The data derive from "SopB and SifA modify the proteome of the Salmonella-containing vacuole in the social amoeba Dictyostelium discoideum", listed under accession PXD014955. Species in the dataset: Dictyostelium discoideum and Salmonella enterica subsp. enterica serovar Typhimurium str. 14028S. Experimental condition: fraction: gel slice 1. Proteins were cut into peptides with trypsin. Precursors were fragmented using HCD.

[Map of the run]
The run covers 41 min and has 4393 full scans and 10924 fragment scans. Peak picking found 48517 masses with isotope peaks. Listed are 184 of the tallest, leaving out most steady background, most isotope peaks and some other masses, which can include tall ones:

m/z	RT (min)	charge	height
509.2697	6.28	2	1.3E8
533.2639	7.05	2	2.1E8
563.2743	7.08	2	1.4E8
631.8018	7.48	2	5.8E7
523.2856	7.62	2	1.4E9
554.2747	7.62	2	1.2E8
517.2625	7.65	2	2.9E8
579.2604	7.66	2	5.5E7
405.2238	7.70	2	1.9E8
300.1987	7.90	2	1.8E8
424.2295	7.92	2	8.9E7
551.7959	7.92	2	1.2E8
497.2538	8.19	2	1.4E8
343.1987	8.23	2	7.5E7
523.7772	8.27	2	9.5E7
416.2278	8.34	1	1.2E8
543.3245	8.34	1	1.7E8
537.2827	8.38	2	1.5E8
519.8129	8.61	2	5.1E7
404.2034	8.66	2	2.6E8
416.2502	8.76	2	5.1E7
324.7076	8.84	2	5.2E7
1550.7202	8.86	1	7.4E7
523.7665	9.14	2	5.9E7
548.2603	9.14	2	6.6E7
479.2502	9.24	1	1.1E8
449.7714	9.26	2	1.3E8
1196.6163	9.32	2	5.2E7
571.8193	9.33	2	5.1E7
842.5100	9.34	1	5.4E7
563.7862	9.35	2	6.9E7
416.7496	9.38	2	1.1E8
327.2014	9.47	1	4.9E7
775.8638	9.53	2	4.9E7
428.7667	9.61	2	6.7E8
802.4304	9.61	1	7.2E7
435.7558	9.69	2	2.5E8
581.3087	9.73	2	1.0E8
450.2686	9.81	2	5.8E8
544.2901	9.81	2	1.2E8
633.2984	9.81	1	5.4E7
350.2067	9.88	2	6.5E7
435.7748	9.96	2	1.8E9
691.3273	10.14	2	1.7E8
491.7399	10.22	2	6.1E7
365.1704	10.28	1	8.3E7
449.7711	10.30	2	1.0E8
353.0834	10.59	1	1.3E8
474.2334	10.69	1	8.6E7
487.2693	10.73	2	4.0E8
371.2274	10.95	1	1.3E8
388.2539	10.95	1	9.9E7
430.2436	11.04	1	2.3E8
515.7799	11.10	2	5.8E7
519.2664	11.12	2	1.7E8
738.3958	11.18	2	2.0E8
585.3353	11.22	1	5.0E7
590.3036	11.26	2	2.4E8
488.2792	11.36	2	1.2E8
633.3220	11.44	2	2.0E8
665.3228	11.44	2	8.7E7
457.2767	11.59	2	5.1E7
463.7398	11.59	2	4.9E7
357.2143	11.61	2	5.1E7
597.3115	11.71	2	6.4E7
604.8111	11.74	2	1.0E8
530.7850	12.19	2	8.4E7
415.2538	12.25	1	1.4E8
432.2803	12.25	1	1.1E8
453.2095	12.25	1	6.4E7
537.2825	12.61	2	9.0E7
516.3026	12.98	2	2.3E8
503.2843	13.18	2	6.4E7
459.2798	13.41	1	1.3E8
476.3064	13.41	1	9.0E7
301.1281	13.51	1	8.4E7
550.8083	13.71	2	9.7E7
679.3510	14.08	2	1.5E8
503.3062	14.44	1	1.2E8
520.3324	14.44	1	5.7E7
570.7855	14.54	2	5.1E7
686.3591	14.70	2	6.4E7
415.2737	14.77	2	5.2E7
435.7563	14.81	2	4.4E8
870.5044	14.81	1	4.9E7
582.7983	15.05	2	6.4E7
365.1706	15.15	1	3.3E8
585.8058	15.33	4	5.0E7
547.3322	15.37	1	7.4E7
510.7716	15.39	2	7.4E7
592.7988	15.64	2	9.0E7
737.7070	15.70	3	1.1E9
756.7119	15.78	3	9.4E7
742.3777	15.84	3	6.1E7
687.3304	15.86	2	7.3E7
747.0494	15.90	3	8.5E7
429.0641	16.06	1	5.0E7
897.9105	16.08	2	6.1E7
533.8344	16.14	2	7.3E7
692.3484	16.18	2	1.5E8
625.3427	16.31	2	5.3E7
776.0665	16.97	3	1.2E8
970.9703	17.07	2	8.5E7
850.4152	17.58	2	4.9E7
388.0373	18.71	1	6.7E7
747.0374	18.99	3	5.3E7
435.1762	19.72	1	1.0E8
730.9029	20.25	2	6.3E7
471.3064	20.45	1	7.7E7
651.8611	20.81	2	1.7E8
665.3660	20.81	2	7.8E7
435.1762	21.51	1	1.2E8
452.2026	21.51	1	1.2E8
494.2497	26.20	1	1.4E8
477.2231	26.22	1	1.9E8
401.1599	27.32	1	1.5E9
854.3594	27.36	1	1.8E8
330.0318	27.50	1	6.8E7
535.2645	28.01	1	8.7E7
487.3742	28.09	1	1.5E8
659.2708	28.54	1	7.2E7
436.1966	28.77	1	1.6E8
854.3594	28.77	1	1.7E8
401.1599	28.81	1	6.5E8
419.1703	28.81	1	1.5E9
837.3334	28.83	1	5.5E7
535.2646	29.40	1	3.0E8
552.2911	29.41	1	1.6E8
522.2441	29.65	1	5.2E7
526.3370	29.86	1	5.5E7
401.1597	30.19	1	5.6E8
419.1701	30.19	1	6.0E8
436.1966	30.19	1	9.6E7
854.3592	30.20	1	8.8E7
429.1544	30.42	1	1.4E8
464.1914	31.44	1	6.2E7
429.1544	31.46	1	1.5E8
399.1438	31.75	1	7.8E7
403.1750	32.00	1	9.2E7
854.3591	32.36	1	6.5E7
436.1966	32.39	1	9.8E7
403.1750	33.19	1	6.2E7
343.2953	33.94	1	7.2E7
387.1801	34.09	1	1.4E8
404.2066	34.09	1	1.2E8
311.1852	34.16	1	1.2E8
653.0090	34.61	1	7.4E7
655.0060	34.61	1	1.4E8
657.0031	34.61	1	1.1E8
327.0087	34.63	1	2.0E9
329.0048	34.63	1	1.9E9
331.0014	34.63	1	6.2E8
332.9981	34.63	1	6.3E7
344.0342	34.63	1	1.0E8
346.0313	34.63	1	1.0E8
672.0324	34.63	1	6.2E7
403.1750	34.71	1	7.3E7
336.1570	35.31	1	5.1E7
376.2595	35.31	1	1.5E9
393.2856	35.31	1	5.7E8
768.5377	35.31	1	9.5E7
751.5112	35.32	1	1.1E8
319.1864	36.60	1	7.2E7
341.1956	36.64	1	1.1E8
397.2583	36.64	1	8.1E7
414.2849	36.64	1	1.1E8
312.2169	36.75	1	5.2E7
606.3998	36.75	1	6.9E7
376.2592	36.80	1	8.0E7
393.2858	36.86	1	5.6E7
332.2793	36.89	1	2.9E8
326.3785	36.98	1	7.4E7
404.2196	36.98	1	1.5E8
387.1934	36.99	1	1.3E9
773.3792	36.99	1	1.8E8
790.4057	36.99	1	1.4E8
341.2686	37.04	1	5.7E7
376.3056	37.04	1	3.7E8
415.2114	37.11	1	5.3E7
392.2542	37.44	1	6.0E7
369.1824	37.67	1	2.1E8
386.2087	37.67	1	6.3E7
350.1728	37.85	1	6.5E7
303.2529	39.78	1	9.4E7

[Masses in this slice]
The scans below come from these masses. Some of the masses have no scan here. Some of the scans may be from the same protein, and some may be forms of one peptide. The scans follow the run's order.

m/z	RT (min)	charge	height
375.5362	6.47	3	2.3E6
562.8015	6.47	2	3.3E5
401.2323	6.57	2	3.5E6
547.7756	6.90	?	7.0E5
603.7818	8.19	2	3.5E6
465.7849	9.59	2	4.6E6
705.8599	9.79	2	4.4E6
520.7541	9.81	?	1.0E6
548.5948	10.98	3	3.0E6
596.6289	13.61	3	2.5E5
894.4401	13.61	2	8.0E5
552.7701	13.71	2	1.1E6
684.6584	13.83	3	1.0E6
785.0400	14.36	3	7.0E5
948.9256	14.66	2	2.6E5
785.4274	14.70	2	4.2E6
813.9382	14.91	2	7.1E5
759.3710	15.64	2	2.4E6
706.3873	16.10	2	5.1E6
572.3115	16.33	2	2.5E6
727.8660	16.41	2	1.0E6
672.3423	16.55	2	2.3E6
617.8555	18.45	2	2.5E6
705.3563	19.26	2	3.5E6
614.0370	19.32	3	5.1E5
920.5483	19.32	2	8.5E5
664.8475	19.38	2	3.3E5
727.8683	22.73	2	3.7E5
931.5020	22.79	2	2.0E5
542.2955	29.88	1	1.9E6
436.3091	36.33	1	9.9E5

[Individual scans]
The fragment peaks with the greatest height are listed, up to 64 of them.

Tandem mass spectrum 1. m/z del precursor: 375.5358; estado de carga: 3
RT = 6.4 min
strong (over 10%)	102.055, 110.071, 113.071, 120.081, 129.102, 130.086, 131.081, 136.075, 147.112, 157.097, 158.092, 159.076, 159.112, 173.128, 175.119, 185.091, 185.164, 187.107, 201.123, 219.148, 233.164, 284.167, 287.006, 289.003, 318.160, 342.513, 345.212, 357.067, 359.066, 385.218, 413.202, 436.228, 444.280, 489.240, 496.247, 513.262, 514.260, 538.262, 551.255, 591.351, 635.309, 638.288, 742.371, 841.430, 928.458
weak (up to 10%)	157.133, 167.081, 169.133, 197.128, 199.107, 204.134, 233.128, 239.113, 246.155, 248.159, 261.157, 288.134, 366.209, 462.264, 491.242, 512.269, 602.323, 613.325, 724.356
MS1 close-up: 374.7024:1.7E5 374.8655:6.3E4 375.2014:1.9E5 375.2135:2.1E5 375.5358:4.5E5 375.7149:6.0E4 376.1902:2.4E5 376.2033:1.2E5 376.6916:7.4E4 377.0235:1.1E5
Rank 1: VPSVEVETHK
P(correct): 99%
Alternative assignments: nothing close
Protein: Dynein heavy chain, cytoplasmic (dhcA, P34036)
Peak labels:
mz,ion
102.06,imm. E
110.07,imm. H
129.10,y1-H2O
130.09,y1-NH3
147.11,y1
169.13,a2
197.13,b2
284.17,y2
342.51,y9(3+)
385.22,y3
496.25,y4-H2O
512.27,b5
513.26,y9(2+)
514.26,y4
613.33,y5
724.36,y6-H2O
742.37,y6
841.43,b8
928.46,y8

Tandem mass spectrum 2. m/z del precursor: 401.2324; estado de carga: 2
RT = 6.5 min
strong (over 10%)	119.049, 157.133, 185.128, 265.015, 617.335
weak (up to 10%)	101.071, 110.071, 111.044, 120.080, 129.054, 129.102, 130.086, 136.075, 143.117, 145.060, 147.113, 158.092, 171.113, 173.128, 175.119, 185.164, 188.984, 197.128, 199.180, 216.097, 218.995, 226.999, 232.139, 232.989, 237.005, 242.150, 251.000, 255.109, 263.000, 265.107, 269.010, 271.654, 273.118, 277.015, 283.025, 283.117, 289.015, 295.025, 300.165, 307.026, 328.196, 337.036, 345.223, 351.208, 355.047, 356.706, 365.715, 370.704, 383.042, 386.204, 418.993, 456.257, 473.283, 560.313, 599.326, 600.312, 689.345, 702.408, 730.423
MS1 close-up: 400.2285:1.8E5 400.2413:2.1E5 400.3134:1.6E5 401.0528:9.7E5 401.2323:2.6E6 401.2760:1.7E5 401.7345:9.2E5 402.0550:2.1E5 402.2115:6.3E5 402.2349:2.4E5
Rank 1: ALGSQLGR
P(correct): 99%
Alternative assignments: nothing close
Protein: Dynein heavy chain, cytoplasmic (dhcA, P34036)
Peak labels:
mz,ion
101.07,imm. Q
143.12,internal LG-CO
145.06,internal GS
157.13,a2
158.09,y1-NH3
171.11,internal LG
175.12,y1
185.13,b2
216.10,internal SQ
232.14,y2
242.15,b3
255.11,internal GSQ-H2O
271.65,y5-H2O(2+)
273.12,internal GSQ
300.17,y6-H2O(2+)
328.20,y3-NH3
345.22,y3
356.71,y7-H2O(2+)
365.72,y7(2+)
386.20,internal LGSQ
456.26,y4-NH3
473.28,y4
560.31,y5
599.33,y6-H2O
600.31,y6-NH3
617.34,y6
730.42,y7

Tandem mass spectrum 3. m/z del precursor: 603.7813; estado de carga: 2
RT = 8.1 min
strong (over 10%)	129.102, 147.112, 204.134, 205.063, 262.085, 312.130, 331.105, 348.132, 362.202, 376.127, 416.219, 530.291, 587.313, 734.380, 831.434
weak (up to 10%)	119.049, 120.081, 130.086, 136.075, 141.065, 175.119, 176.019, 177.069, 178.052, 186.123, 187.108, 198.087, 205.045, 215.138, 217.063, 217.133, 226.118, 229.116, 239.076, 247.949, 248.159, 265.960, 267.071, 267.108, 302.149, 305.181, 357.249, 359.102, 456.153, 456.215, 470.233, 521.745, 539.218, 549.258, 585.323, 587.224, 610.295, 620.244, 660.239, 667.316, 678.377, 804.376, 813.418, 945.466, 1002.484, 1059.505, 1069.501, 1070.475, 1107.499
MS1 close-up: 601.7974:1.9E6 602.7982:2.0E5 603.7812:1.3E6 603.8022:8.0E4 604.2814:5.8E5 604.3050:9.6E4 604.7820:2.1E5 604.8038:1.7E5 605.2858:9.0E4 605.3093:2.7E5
Rank 1: M(+15.99)GGNPFGPAGTGK
P(correct): 99%
Alternative assignments: nothing close
Protein: Dynein heavy chain, cytoplasmic (dhcA, P34036)
Peak labels:
mz,ion
120.08,imm. F
129.10,y1-H2O
130.09,y1-NH3
141.07,b2-CH4SO
147.11,y1
177.07,a2
186.12,y2-H2O
187.11,y2-NH3
198.09,b3-CH4SO
204.13,y2
205.06,b2
226.12,internal GPA
262.09,b3
302.15,internal PFG
305.18,y3
312.13,b4-CH4SO
348.13,a4
359.10,b4-NH3
362.20,y4
376.13,b4
416.22,y9(2+)
456.15,b5-NH3
521.75,y12-NH3(2+)
530.29,y6
587.31,y7
620.24,b6
660.24,b7-NH3
734.38,y8
813.42,y9-H2O
831.43,y9

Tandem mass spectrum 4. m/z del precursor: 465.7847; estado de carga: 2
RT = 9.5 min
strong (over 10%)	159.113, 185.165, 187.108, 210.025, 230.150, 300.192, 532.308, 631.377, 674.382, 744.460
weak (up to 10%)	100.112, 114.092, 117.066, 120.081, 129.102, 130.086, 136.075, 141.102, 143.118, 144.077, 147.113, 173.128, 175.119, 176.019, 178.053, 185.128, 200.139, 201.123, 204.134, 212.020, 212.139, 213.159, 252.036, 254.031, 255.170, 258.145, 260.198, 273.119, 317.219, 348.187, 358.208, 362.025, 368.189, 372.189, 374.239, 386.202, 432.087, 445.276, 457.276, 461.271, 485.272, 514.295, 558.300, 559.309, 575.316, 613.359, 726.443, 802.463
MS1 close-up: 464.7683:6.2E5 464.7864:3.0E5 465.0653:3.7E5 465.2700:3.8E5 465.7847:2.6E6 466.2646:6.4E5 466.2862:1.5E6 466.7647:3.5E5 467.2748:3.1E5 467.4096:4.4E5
Rank 1: SVLVSAGGIK
P(correct): 99%
Alternative assignments: nothing close
Protein: Dynein heavy chain, cytoplasmic (dhcA, P34036)
Peak labels:
mz,ion
129.10,y1-H2O
130.09,y1-NH3
147.11,y1
159.11,a2
185.17,internal VL-CO
187.11,b2
213.16,internal VL
258.15,y6-NH3(2+)
260.20,y2
273.12,internal SAGG
300.19,b3
317.22,y3
374.24,y4
445.28,y5
514.30,y6-H2O
532.31,y6
631.38,y7
726.44,y8-H2O
744.46,y8

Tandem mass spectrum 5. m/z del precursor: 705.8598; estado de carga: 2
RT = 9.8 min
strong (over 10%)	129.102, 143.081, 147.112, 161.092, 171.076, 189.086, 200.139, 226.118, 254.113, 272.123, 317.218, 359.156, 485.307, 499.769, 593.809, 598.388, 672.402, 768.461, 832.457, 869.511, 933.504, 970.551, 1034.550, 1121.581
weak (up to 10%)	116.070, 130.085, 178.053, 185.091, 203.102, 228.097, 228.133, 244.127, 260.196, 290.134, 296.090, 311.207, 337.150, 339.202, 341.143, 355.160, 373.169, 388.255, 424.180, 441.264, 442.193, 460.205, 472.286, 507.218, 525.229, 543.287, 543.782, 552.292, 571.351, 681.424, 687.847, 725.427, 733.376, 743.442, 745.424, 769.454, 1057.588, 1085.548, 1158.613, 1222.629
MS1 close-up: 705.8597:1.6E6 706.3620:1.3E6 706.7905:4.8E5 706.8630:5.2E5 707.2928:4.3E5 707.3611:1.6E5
Rank 1: STTSTTSM(+15.99)IPAGLK
P(correct): 99%
Alternative assignments: nothing close
Protein: Dynein heavy chain, cytoplasmic (dhcA, P34036)
Peak labels:
mz,ion
129.10,y1-H2O
130.09,y1-NH3
147.11,y1
161.09,a2
171.08,b2-H2O
185.09,internal TT-H2O
189.09,b2
203.10,internal TT
226.12,internal PAG
260.20,y2
272.12,b3-H2O
290.13,b3
317.22,y3
339.20,internal IPAG
359.16,b4-H2O
388.26,y4
460.21,b5-H2O
485.31,y5
552.29,y11-H2O(2+)
598.39,y6
681.42,y7-CH4SO
745.42,y7
768.46,y8-CH4SO
832.46,y8
869.51,y9-CH4SO
933.50,y9
970.55,y10-CH4SO
1034.55,y10
1057.59,y11-CH4SO
1121.58,y11
1222.63,y12

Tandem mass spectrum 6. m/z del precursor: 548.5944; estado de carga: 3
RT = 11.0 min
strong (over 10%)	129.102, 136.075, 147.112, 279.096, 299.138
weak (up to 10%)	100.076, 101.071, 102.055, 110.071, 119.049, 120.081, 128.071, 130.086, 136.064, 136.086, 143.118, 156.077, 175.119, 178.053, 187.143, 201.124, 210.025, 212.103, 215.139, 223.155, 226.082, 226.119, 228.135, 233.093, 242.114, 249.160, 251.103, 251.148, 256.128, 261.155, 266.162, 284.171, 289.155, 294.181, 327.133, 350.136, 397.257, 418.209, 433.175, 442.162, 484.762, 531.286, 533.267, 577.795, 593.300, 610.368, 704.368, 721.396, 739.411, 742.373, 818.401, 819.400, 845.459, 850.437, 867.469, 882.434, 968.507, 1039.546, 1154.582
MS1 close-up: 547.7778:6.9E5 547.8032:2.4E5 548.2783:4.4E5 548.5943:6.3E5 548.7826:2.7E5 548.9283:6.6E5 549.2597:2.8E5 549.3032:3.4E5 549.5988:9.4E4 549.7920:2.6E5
Rank 1: YYYDATQENVLHK
P(correct): 99%
Alternative assignments: nothing close
Protein: Dynein heavy chain, cytoplasmic (dhcA, P34036)
Peak labels:
mz,ion
101.07,imm. Q
102.06,imm. E
110.07,imm. H
129.10,y1-H2O
130.09,y1-NH3
136.08,imm. Y
147.11,y1
223.16,internal LH-CO
251.10,internal YD-CO
251.15,internal LH
266.16,y2-H2O
279.10,internal YD
284.17,y2
299.14,a2
327.13,b2
350.14,internal YDA
397.26,y3
442.16,internal YYD
484.76,y8(2+)
577.80,y10(2+)
610.37,y5
721.40,y6-H2O
739.41,y6
850.44,y7-NH3
867.47,y7
968.51,y8
1039.55,y9
1154.58,y10

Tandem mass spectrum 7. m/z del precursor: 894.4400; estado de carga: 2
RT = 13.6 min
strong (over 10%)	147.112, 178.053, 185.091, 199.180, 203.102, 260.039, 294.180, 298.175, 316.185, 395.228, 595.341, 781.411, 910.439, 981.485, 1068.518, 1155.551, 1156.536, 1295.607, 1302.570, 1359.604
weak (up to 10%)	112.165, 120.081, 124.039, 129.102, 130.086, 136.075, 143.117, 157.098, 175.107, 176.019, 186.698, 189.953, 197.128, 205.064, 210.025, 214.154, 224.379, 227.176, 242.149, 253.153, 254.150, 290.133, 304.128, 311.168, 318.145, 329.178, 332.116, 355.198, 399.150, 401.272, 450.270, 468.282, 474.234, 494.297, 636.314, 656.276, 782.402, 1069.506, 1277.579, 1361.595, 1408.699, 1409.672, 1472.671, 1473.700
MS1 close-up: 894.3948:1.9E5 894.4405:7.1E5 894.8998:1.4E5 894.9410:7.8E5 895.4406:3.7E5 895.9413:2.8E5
Rank 1: TTIIGM(+15.99)SSAEGETVTFK
P(correct): 99%
Alternative assignments: nothing close
Protein: Dynein heavy chain, cytoplasmic (dhcA, P34036)
Peak labels:
mz,ion
120.08,imm. F
129.10,y1-H2O
130.09,y1-NH3
147.11,y1
175.11,a2
185.09,b2-H2O
199.18,internal II-CO
203.10,b2
205.06,internal GM(+15.99)
227.18,internal II
294.18,y2
298.18,b3-H2O
316.19,b3
318.15,internal IGM(+15.99)
395.23,y3
468.28,b5-H2O
494.30,y4
595.34,y5
781.41,y7
910.44,y8
981.49,y9
1068.52,y10
1155.55,y11
1295.61,y13-CH4SO
1302.57,y12
1359.60,y13
1408.70,y14-CH4SO
1472.67,y14

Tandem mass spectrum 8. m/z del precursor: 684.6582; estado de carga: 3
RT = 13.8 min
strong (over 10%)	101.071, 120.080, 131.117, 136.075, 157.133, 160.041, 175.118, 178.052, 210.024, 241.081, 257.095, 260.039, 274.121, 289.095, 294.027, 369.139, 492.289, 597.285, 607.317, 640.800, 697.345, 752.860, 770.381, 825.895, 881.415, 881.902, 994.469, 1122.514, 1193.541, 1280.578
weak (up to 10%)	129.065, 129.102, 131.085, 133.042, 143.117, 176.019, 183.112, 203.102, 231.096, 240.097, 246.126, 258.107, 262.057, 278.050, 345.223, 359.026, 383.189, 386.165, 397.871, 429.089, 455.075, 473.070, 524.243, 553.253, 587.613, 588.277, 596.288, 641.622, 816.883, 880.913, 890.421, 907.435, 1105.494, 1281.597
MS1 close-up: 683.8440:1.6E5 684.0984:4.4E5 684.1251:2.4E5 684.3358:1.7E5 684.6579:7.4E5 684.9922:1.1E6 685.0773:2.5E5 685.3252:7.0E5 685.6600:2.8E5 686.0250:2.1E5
Rank 1: LC(+57.02)QEQLSAQSHYDFGLR
P(correct): 99%
Alternative assignments: nothing close
Protein: Dynein heavy chain, cytoplasmic (dhcA, P34036)
Peak labels:
mz,ion
101.07,imm. Q
120.08,imm. F
133.04,imm. C(cam)
136.08,imm. Y
175.12,y1
240.10,internal QE-H2O
246.13,a2
258.11,internal QE
274.12,b2
289.10,internal C(+57.02)Q
345.22,y3
386.17,internal QEQ
492.29,y4
553.25,y9-NH3(2+)
588.28,y10-H2O(2+)
597.29,y10(2+)
607.32,y5
640.80,y11(2+)
697.35,y12(2+)
752.86,y13-NH3(2+)
770.38,y6
816.88,y14-H2O(2+)
825.90,y14(2+)
880.91,y15-H2O(2+)
881.42,y15-NH3(2+)
890.42,y7-NH3
907.44,y7
994.47,y8
1105.49,y9-NH3
1122.51,y9

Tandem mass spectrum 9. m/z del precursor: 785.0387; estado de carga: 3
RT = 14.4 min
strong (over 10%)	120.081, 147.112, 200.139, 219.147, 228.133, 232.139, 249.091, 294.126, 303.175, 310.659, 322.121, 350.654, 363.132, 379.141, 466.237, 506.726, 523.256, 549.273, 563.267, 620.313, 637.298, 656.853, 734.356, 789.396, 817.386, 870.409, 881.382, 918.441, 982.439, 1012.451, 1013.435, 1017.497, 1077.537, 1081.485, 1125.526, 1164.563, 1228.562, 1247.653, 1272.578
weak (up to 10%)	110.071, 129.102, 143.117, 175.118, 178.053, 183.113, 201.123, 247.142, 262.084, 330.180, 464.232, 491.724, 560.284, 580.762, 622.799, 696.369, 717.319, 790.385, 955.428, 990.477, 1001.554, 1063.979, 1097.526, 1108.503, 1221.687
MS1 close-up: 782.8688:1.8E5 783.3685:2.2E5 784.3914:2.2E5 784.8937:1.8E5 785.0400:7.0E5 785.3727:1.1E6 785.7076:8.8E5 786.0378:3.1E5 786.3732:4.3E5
Rank 1: NISLHQDM(+15.99)GIFVTM(+15.99)NPGYAGR
P(correct): 99%
Alternative assignments: nothing close
Protein: Dynein heavy chain, cytoplasmic (dhcA, P34036)
Peak labels:
mz,ion
110.07,imm. H
120.08,imm. F
175.12,y1
183.11,internal IS-H2O
200.14,a2
201.12,internal IS
219.15,internal FV-CO
228.13,b2
232.14,y2
247.14,internal FV
249.09,internal TM(+15.99)
262.08,internal M(+15.99)N
303.18,y3
310.66,y6(2+)
363.13,internal TM(+15.99)N
466.24,y4
491.72,y9(2+)
506.73,b9(2+)
523.26,y5
563.27,b10(2+)
620.31,y6
717.32,y7-NH3
734.36,y7
790.39,b7-H2O
817.39,y8-CH4SO
881.38,y8
918.44,y9-CH4SO
955.43,b8
982.44,y9
1012.45,b9
1081.49,b20-NH3(2+)
1108.50,b10-NH3
1125.53,b10
1228.56,y11
1272.58,b11

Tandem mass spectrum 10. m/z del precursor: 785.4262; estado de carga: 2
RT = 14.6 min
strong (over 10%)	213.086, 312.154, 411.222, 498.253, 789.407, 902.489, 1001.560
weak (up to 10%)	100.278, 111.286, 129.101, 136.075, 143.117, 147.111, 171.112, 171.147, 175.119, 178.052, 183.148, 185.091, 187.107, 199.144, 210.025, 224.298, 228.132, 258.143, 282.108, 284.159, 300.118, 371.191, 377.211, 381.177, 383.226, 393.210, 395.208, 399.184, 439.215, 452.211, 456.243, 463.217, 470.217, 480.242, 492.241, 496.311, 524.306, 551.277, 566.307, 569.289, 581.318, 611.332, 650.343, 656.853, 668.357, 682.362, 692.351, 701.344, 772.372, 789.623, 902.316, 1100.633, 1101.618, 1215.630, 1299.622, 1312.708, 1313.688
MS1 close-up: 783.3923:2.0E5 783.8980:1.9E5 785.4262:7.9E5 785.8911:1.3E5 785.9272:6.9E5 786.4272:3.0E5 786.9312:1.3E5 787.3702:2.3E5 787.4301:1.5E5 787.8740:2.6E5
Rank 1: VASPDVVIPTVDTTR
P(correct): 99%
Alternative assignments: nothing close
Protein: Dynein heavy chain, cytoplasmic (dhcA, P34036)
Peak labels:
mz,ion
143.12,a2
171.11,b2
171.15,internal VV-CO
175.12,y1
185.09,internal SP
199.14,internal VV
213.09,internal PD
258.14,b3
282.11,internal SPD-H2O
300.12,internal SPD
312.15,internal PDV
377.21,y3
395.21,y7(2+)
399.18,internal SPDV
411.22,internal PDVV
452.21,b5-H2O
470.22,b5
492.24,y4
524.31,internal PDVVI
551.28,b6-H2O
569.29,b6
650.34,b7-H2O
656.85,y12(2+)
668.36,b7
692.35,y6
772.37,y7-NH3
789.41,y7
902.49,y8
1001.56,y9
1100.63,y10
1312.71,y12

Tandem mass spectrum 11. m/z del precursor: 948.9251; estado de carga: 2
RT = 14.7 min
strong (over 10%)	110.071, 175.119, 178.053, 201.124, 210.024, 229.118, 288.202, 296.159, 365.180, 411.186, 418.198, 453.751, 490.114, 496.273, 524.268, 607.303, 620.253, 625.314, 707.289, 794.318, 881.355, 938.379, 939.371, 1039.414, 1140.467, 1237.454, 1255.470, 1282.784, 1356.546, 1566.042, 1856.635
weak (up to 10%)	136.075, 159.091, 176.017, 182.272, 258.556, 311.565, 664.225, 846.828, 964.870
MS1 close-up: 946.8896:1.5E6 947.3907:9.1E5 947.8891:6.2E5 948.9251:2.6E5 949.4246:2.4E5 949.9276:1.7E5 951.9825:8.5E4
Rank 1: QALDLTDTTGSSSSDQDR
P(correct): 99%
Alternative assignments: nothing close
Protein: Dynein heavy chain, cytoplasmic (dhcA, P34036)
Peak labels:
mz,ion
175.12,y1
201.12,internal LD-CO
229.12,internal LD
296.16,b3-NH3
411.19,b4-NH3
418.20,y3
524.27,b5-NH3
620.25,y5
625.31,b6-NH3
707.29,y6
794.32,y7
881.36,y8
938.38,y9
1039.41,y10
1140.47,y11
1255.47,y12
1356.55,y13

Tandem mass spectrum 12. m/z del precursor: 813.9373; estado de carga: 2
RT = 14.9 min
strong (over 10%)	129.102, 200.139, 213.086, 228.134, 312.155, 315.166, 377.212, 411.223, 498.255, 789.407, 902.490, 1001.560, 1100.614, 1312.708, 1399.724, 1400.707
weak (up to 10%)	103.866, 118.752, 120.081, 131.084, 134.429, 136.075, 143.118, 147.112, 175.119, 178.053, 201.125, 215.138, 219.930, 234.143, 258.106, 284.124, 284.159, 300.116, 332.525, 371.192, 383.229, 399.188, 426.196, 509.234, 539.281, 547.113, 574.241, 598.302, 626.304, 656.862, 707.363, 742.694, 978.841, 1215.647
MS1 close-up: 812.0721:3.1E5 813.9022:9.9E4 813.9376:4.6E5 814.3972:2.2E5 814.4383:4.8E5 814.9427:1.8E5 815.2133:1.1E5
Relative to scan 10, this peptide measures about 57.02 Da heavier. The peaks in common include scan 10's y1, y3, y7, y8, y9, y10, y12 and y12(2+). Shifted by that mass: scan 10's b2 to 228.13, b3 to 315.17, b6 to 626.30.
Rank 1: (+57.02)-VASPDVVIPTVDTTR
P(correct): 60%
Alternative assignments: something else, 40%
Protein: Dynein heavy chain, cytoplasmic (dhcA, P34036), if the peptide is right
Peak labels:
mz,ion
129.10,a1
175.12,y1
200.14,a2
201.13,internal TV
213.09,internal PD
228.13,b2
300.12,internal SPD
312.16,internal PDV
315.17,b3
377.21,y3
399.19,internal SPDV
411.22,internal PDVV
509.23,b5-H2O
626.30,b6
656.86,y12(2+)
707.36,b7-H2O
789.41,y7
902.49,y8
1001.56,y9
1100.61,y10
1215.65,y11
1312.71,y12
1399.72,y13

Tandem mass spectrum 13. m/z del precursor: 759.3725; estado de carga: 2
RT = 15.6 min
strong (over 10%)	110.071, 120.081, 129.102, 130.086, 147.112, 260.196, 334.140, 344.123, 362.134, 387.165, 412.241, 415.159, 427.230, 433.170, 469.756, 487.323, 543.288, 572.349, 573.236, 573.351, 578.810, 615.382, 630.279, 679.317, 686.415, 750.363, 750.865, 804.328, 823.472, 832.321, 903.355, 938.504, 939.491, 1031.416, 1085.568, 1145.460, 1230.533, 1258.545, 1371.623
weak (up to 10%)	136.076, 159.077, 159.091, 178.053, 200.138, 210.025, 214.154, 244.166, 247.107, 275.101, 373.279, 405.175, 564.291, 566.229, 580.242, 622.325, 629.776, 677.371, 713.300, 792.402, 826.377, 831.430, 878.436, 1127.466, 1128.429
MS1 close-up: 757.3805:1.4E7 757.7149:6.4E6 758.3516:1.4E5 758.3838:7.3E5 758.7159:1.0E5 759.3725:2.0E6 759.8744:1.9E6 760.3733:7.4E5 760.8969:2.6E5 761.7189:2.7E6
Rank 1: (-17.03)-QYSAFDHAQNLIK
P(correct): 99%
Alternative assignments: nothing close
Protein: Dynein heavy chain, cytoplasmic (dhcA, P34036)
Peak labels:
mz,ion
110.07,imm. H
120.08,imm. F
129.10,y1-H2O
130.09,y1-NH3
136.08,imm. Y
147.11,y1
159.08,internal SA
247.11,a2
260.20,y2
275.10,b2
334.14,a3
344.12,b3-H2O
362.13,b3
373.28,y3
405.18,a4
412.24,y7(2+)
415.16,b4-H2O
427.23,internal AQNL
433.17,b4
469.76,y8(2+)
487.32,y4
543.29,y9(2+)
573.24,b10(2+)
578.81,y10(2+)
580.24,b5
615.38,y5
622.33,y11(2+)
629.78,b11(2+)
630.28,b11(2+)+i
686.42,y6
750.36,prec-H2O(2+)
750.87,prec-NH3(2+)
804.33,a7
823.47,y7
832.32,b7
903.36,b8
938.50,y8
1031.42,b9
1085.57,y9
1128.43,b10-NH3
1145.46,b10
1258.55,b11
1371.62,b12

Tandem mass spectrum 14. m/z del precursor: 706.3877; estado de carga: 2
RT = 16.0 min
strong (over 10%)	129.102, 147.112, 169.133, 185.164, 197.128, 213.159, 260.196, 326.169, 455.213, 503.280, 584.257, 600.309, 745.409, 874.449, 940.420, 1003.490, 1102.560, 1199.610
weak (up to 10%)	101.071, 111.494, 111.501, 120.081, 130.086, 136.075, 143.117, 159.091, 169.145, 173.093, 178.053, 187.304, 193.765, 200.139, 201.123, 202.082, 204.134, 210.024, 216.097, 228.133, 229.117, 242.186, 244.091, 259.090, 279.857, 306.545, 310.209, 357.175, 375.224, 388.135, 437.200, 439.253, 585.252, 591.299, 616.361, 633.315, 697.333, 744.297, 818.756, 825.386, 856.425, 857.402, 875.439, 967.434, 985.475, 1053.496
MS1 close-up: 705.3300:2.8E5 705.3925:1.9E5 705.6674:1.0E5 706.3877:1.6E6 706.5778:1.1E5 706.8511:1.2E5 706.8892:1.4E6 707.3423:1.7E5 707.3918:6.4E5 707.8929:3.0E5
Rank 1: LVPVEEEIQDLK
P(correct): 99%
Alternative assignments: nothing close
Protein: Dynein heavy chain, cytoplasmic (dhcA, P34036)
Peak labels:
mz,ion
101.07,imm. Q
129.10,y1-H2O
130.09,y1-NH3
147.11,y1
169.13,internal VP-CO
185.16,a2
197.13,internal VP
201.12,internal VE-CO
213.16,b2
216.10,internal QD-CO
229.12,internal VE
242.19,y2-H2O
244.09,internal QD
259.09,internal EE
260.20,y2
310.21,b3
326.17,internal PVE
357.18,internal IQD
375.22,y3
388.14,internal EEE
455.21,internal PVEE
503.28,y4
584.26,internal PVEEE
591.30,y10-H2O(2+)
600.31,y10(2+)
616.36,y5
697.33,internal PVEEEI
745.41,y6
874.45,y7
985.48,y8-H2O
1003.49,y8
1102.56,y9
1199.61,y10

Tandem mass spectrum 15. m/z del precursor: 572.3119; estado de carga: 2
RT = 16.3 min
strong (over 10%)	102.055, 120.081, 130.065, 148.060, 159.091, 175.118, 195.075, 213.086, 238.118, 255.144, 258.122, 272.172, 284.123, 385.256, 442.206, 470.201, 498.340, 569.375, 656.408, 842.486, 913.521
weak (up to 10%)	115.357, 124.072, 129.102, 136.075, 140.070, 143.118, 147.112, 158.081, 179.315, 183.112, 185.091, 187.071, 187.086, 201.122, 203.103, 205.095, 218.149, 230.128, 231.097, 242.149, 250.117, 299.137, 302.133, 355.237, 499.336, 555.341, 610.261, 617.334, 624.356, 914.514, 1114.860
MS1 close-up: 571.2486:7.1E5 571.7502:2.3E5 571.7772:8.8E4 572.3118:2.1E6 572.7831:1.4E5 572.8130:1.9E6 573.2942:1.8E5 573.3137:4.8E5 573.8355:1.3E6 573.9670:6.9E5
Rank 1: ETAWSAIIPR
P(correct): 99%
Alternative assignments: nothing close
Protein: Dynein heavy chain, cytoplasmic (dhcA, P34036)
Peak labels:
mz,ion
102.06,a1
159.09,imm. W
175.12,y1
203.10,a2
213.09,b2-H2O
230.13,internal AW-CO
231.10,b2
255.14,y2-NH3
258.12,internal AW
272.17,y2
284.12,b3-H2O
302.13,b3
385.26,y3
470.20,b4-H2O
498.34,y4
569.38,y5
656.41,y6
842.49,y7
913.52,y8

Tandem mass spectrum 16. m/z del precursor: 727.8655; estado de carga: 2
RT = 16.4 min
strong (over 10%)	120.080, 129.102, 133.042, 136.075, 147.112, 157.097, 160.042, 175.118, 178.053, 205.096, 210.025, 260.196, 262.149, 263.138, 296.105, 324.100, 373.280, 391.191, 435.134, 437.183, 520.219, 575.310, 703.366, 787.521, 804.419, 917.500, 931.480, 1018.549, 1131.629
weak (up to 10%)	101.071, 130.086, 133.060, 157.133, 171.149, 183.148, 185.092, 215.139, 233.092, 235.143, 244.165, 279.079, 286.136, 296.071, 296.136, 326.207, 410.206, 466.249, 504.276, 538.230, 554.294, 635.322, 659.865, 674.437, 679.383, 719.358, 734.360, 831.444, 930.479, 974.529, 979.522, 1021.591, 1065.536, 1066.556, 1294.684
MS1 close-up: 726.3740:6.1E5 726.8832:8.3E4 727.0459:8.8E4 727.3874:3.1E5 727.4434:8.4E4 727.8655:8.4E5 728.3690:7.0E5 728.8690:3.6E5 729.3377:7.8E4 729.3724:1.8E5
Rank 1: C(+57.02)YLTLTQALESR
P(correct): 99%
Alternative assignments: nothing close
Protein: Dynein heavy chain, cytoplasmic (dhcA, P34036)
Peak labels:
mz,ion
101.07,imm. Q
133.04,a1
136.08,imm. Y
175.12,y1
215.14,internal LT
262.15,y2
296.11,a2
324.10,b2
391.19,y3
437.18,b3
504.28,y4
520.22,b4-H2O
538.23,b4
575.31,y5
703.37,y6
719.36,prec-NH3(2+)
804.42,y7
917.50,y8
1018.55,y9
1131.63,y10
1294.68,y11

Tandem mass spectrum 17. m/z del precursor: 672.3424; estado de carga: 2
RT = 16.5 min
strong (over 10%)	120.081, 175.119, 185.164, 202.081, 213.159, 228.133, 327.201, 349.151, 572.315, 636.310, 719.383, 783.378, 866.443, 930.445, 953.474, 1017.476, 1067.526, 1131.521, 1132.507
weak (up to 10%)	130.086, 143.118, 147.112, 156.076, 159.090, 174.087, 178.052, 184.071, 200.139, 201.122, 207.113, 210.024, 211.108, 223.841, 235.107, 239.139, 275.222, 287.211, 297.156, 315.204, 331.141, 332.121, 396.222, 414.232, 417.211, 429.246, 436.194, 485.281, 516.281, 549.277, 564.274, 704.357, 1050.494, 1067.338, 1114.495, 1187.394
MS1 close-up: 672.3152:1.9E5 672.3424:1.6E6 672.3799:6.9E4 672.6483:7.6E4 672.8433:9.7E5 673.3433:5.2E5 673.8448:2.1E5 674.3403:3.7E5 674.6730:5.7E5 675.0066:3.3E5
Rank 1: VLNSFFSLM(+15.99)NR
P(correct): 99%
Alternative assignments: nothing close
Protein: Dynein heavy chain, cytoplasmic (dhcA, P34036)
Peak labels:
mz,ion
120.08,imm. F
174.09,internal NS-CO
175.12,y1
184.07,internal NS-H2O
185.16,a2
200.14,internal LN-CO
201.12,internal SL
202.08,internal NS
207.11,internal SF-CO
213.16,b2
228.13,internal LN
235.11,internal SF
327.20,b3
331.14,internal NSF-H2O
349.15,internal NSF
396.22,b4-H2O
414.23,b4
436.19,y3
485.28,y4-CH4SO
549.28,y4
572.32,y5-CH4SO
636.31,y5
719.38,y6-CH4SO
783.38,y6
866.44,y7-CH4SO
930.45,y7
953.47,y8-CH4SO
1017.48,y8
1067.53,y9-CH4SO
1114.50,y9-NH3
1131.52,y9

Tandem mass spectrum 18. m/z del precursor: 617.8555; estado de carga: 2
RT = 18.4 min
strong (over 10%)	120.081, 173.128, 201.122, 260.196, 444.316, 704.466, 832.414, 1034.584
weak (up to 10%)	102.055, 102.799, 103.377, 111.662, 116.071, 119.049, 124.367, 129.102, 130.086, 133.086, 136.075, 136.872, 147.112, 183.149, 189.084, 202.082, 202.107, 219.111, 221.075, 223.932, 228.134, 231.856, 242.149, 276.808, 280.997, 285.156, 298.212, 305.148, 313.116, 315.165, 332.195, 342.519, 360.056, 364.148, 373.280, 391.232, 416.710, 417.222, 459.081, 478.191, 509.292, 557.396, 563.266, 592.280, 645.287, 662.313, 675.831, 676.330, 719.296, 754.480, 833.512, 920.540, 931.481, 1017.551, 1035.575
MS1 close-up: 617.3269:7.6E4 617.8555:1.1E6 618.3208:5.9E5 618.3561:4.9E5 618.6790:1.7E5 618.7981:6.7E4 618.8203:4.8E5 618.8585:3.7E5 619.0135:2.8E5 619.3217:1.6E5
Rank 1: SINSEFIAILK
P(correct): 99%
Alternative assignments: nothing close
Protein: Dynein heavy chain, cytoplasmic (dhcA, P34036)
Peak labels:
mz,ion
102.06,imm. E
120.08,imm. F
129.10,y1-H2O
130.09,y1-NH3
147.11,y1
173.13,a2
201.12,b2
202.08,internal NS
228.13,internal IN
260.20,y2
298.21,internal IAI
315.17,b3
332.20,internal FIA
364.15,internal SEF
373.28,y3
444.32,y4
478.19,internal NSEF
557.40,y5
704.47,y6
833.51,y7
920.54,y8
1017.55,y9-NH3
1034.58,y9

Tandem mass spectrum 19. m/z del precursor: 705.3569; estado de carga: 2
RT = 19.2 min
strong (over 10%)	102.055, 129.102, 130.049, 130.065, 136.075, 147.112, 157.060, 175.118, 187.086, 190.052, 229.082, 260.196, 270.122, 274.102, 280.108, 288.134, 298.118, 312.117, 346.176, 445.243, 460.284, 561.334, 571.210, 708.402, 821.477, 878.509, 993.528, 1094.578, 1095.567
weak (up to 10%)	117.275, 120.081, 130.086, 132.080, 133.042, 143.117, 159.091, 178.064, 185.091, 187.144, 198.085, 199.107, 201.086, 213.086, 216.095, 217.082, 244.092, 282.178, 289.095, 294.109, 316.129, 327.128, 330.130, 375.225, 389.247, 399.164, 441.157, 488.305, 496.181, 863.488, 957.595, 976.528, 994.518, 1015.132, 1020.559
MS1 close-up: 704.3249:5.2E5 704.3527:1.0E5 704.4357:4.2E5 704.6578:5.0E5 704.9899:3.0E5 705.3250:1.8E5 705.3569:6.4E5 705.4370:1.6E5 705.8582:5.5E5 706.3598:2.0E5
Rank 1: EWTDGLFTATLR
P(correct): 99%
Alternative assignments: nothing close
Protein: Dynein heavy chain, cytoplasmic (dhcA, P34036)
Peak labels:
mz,ion
102.06,a1
120.08,imm. F
159.09,imm. W
175.12,y1
217.08,internal TD
274.10,internal TDG
288.13,a2
298.12,b2-H2O
316.13,b2
389.25,y3
399.16,b3-H2O
460.28,y4
561.33,y5
571.21,b5-H2O
708.40,y6
821.48,y7
878.51,y8
993.53,y9
1094.58,y10

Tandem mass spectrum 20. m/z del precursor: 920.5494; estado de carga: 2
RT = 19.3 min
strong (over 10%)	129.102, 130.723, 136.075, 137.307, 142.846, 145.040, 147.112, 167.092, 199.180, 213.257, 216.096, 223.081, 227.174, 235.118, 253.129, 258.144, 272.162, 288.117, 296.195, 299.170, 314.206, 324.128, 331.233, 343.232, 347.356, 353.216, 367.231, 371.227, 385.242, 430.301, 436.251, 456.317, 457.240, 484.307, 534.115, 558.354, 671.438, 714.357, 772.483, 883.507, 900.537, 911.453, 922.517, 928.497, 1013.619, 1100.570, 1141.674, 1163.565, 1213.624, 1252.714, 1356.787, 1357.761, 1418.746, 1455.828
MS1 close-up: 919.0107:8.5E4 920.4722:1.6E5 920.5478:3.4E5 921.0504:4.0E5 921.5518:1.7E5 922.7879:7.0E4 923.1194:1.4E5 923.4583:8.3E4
Rank 1: ILSAVSQQIQTIQVALK
P(correct): 99%
Alternative assignments: nothing close
Protein: Dynein heavy chain, cytoplasmic (dhcA, P34036)
Peak labels:
mz,ion
129.10,y1-H2O
147.11,y1
199.18,a2
216.10,internal SQ
227.17,b2
258.14,internal SAV
296.20,b3-H2O
299.17,internal QVA
314.21,b3
331.23,y3
367.23,b4-H2O
371.23,internal LSAV
385.24,b4
430.30,y4
484.31,b5
558.35,y5
671.44,y6
772.48,y7
883.51,y8-NH3
900.54,y8
922.52,b9-H2O
1013.62,y9
1141.67,y10
1252.71,y11-NH3
1356.79,y12
1455.83,y13

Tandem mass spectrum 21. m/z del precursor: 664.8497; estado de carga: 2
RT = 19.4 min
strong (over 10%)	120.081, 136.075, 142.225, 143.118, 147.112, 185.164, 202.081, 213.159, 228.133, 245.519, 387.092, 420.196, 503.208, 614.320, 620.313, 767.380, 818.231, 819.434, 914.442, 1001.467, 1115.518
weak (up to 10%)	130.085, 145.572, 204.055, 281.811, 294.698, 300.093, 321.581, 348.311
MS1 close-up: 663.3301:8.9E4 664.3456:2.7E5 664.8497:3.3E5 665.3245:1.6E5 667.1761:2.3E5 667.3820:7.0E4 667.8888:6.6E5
Rank 1: VLNSFFSLMNR selected as M+1
P(correct): 99%
Alternative assignments: nothing close
Protein: Dynein heavy chain, cytoplasmic (dhcA, P34036)
Peak labels:
mz,ion
120.08,imm. F
185.16,a2
202.08,internal NS
213.16,b2
228.13,internal LN
420.20,y3
620.31,y5
767.38,y6
914.44,y7
1001.47,y8
1115.52,y9

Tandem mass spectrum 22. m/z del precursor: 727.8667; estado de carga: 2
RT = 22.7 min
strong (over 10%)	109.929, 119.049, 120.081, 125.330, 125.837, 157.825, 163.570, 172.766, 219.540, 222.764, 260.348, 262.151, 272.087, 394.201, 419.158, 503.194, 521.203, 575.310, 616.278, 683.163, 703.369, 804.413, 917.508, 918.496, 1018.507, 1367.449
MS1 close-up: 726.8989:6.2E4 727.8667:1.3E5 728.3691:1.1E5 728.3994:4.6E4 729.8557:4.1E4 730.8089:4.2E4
Same precursor as scan 16, but 6 min later. Recurring here: that scan's y2, y5, y6, y7 and y8.
Rank 1: C(+57.02)YLTLTQALESR
P(correct): 90%
Alternative assignments: nothing close
Protein: Dynein heavy chain, cytoplasmic (dhcA, P34036)
Peak labels:
mz,ion
262.15,y2
394.20,y7-NH3(2+)
575.31,y5
703.37,y6
804.41,y7
917.51,y8

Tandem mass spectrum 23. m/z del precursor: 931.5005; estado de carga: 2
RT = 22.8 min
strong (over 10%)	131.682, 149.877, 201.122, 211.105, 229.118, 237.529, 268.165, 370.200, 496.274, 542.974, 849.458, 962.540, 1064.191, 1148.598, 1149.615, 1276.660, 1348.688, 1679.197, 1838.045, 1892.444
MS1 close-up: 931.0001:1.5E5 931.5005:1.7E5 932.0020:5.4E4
Rank 1: EVITAAQGEIALEEFLK selected as M+1
P(correct): 90%
Alternative assignments: nothing close
Protein: Dynein heavy chain, cytoplasmic (dhcA, P34036)
Peak labels:
mz,ion
201.12,a2
211.11,b2-H2O
229.12,b2
496.27,b5-H2O
849.46,y7
962.54,y8
1148.60,y10
1276.66,y11

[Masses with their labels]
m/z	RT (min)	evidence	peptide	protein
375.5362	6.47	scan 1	VPSVEVETHK	dhcA
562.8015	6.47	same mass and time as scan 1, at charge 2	VPSVEVETHK	dhcA
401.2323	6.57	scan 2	ALGSQLGR	dhcA
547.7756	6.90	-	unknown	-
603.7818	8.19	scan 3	M(+15.99)GGNPFGPAGTGK	dhcA
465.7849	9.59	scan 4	SVLVSAGGIK	dhcA
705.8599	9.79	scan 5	STTSTTSM(+15.99)IPAGLK	dhcA
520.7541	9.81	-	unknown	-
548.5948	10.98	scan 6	YYYDATQENVLHK	dhcA
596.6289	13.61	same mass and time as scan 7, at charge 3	TTIIGM(+15.99)SSAEGETVTFK	dhcA
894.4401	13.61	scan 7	TTIIGM(+15.99)SSAEGETVTFK	dhcA
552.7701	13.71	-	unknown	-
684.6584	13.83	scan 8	LC(+57.02)QEQLSAQSHYDFGLR	dhcA
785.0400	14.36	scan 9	NISLHQDM(+15.99)GIFVTM(+15.99)NPGYAGR	dhcA
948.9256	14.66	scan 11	QALDLTDTTGSSSSDQDR	dhcA
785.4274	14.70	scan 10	VASPDVVIPTVDTTR	dhcA
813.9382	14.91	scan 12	(+57.02)-VASPDVVIPTVDTTR (uncertain)	dhcA, if the peptide is right
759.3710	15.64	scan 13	(-17.03)-QYSAFDHAQNLIK	dhcA
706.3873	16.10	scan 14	LVPVEEEIQDLK	dhcA
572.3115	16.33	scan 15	ETAWSAIIPR	dhcA
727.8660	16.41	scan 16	C(+57.02)YLTLTQALESR	dhcA
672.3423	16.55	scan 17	VLNSFFSLM(+15.99)NR	dhcA
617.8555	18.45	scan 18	SINSEFIAILK	dhcA
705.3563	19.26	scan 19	EWTDGLFTATLR	dhcA
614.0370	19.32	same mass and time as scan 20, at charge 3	ILSAVSQQIQTIQVALK	dhcA
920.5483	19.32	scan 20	ILSAVSQQIQTIQVALK	dhcA
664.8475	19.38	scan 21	VLNSFFSLMNR selected as M+1	dhcA
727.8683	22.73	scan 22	C(+57.02)YLTLTQALESR	dhcA
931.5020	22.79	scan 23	EVITAAQGEIALEEFLK selected as M+1	dhcA
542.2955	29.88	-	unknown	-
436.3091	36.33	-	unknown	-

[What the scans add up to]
- Scans 1, 2, 3, 4, 5, 6, 7, 8, 9, 10, 11, 13, 14, 15, 16, 17, 18, 19, 20, 21, 22 and 23: 20 peptides of Dynein heavy chain, cytoplasmic (dhcA, P34036). These scans cover residues 1369-1398, 1416-1425, 1447-1459, 1516-1532, 1638-1648, 1739-1755, 1912-1924, 1956-1980, 1986-1993, 2035-2051, 2064-2084, 2134-2150, 2154-2163, 2326-2337, 2480-2493, 2533-2543 and 2631-2655 of its 4730 residues. Scan 12 may belong here too.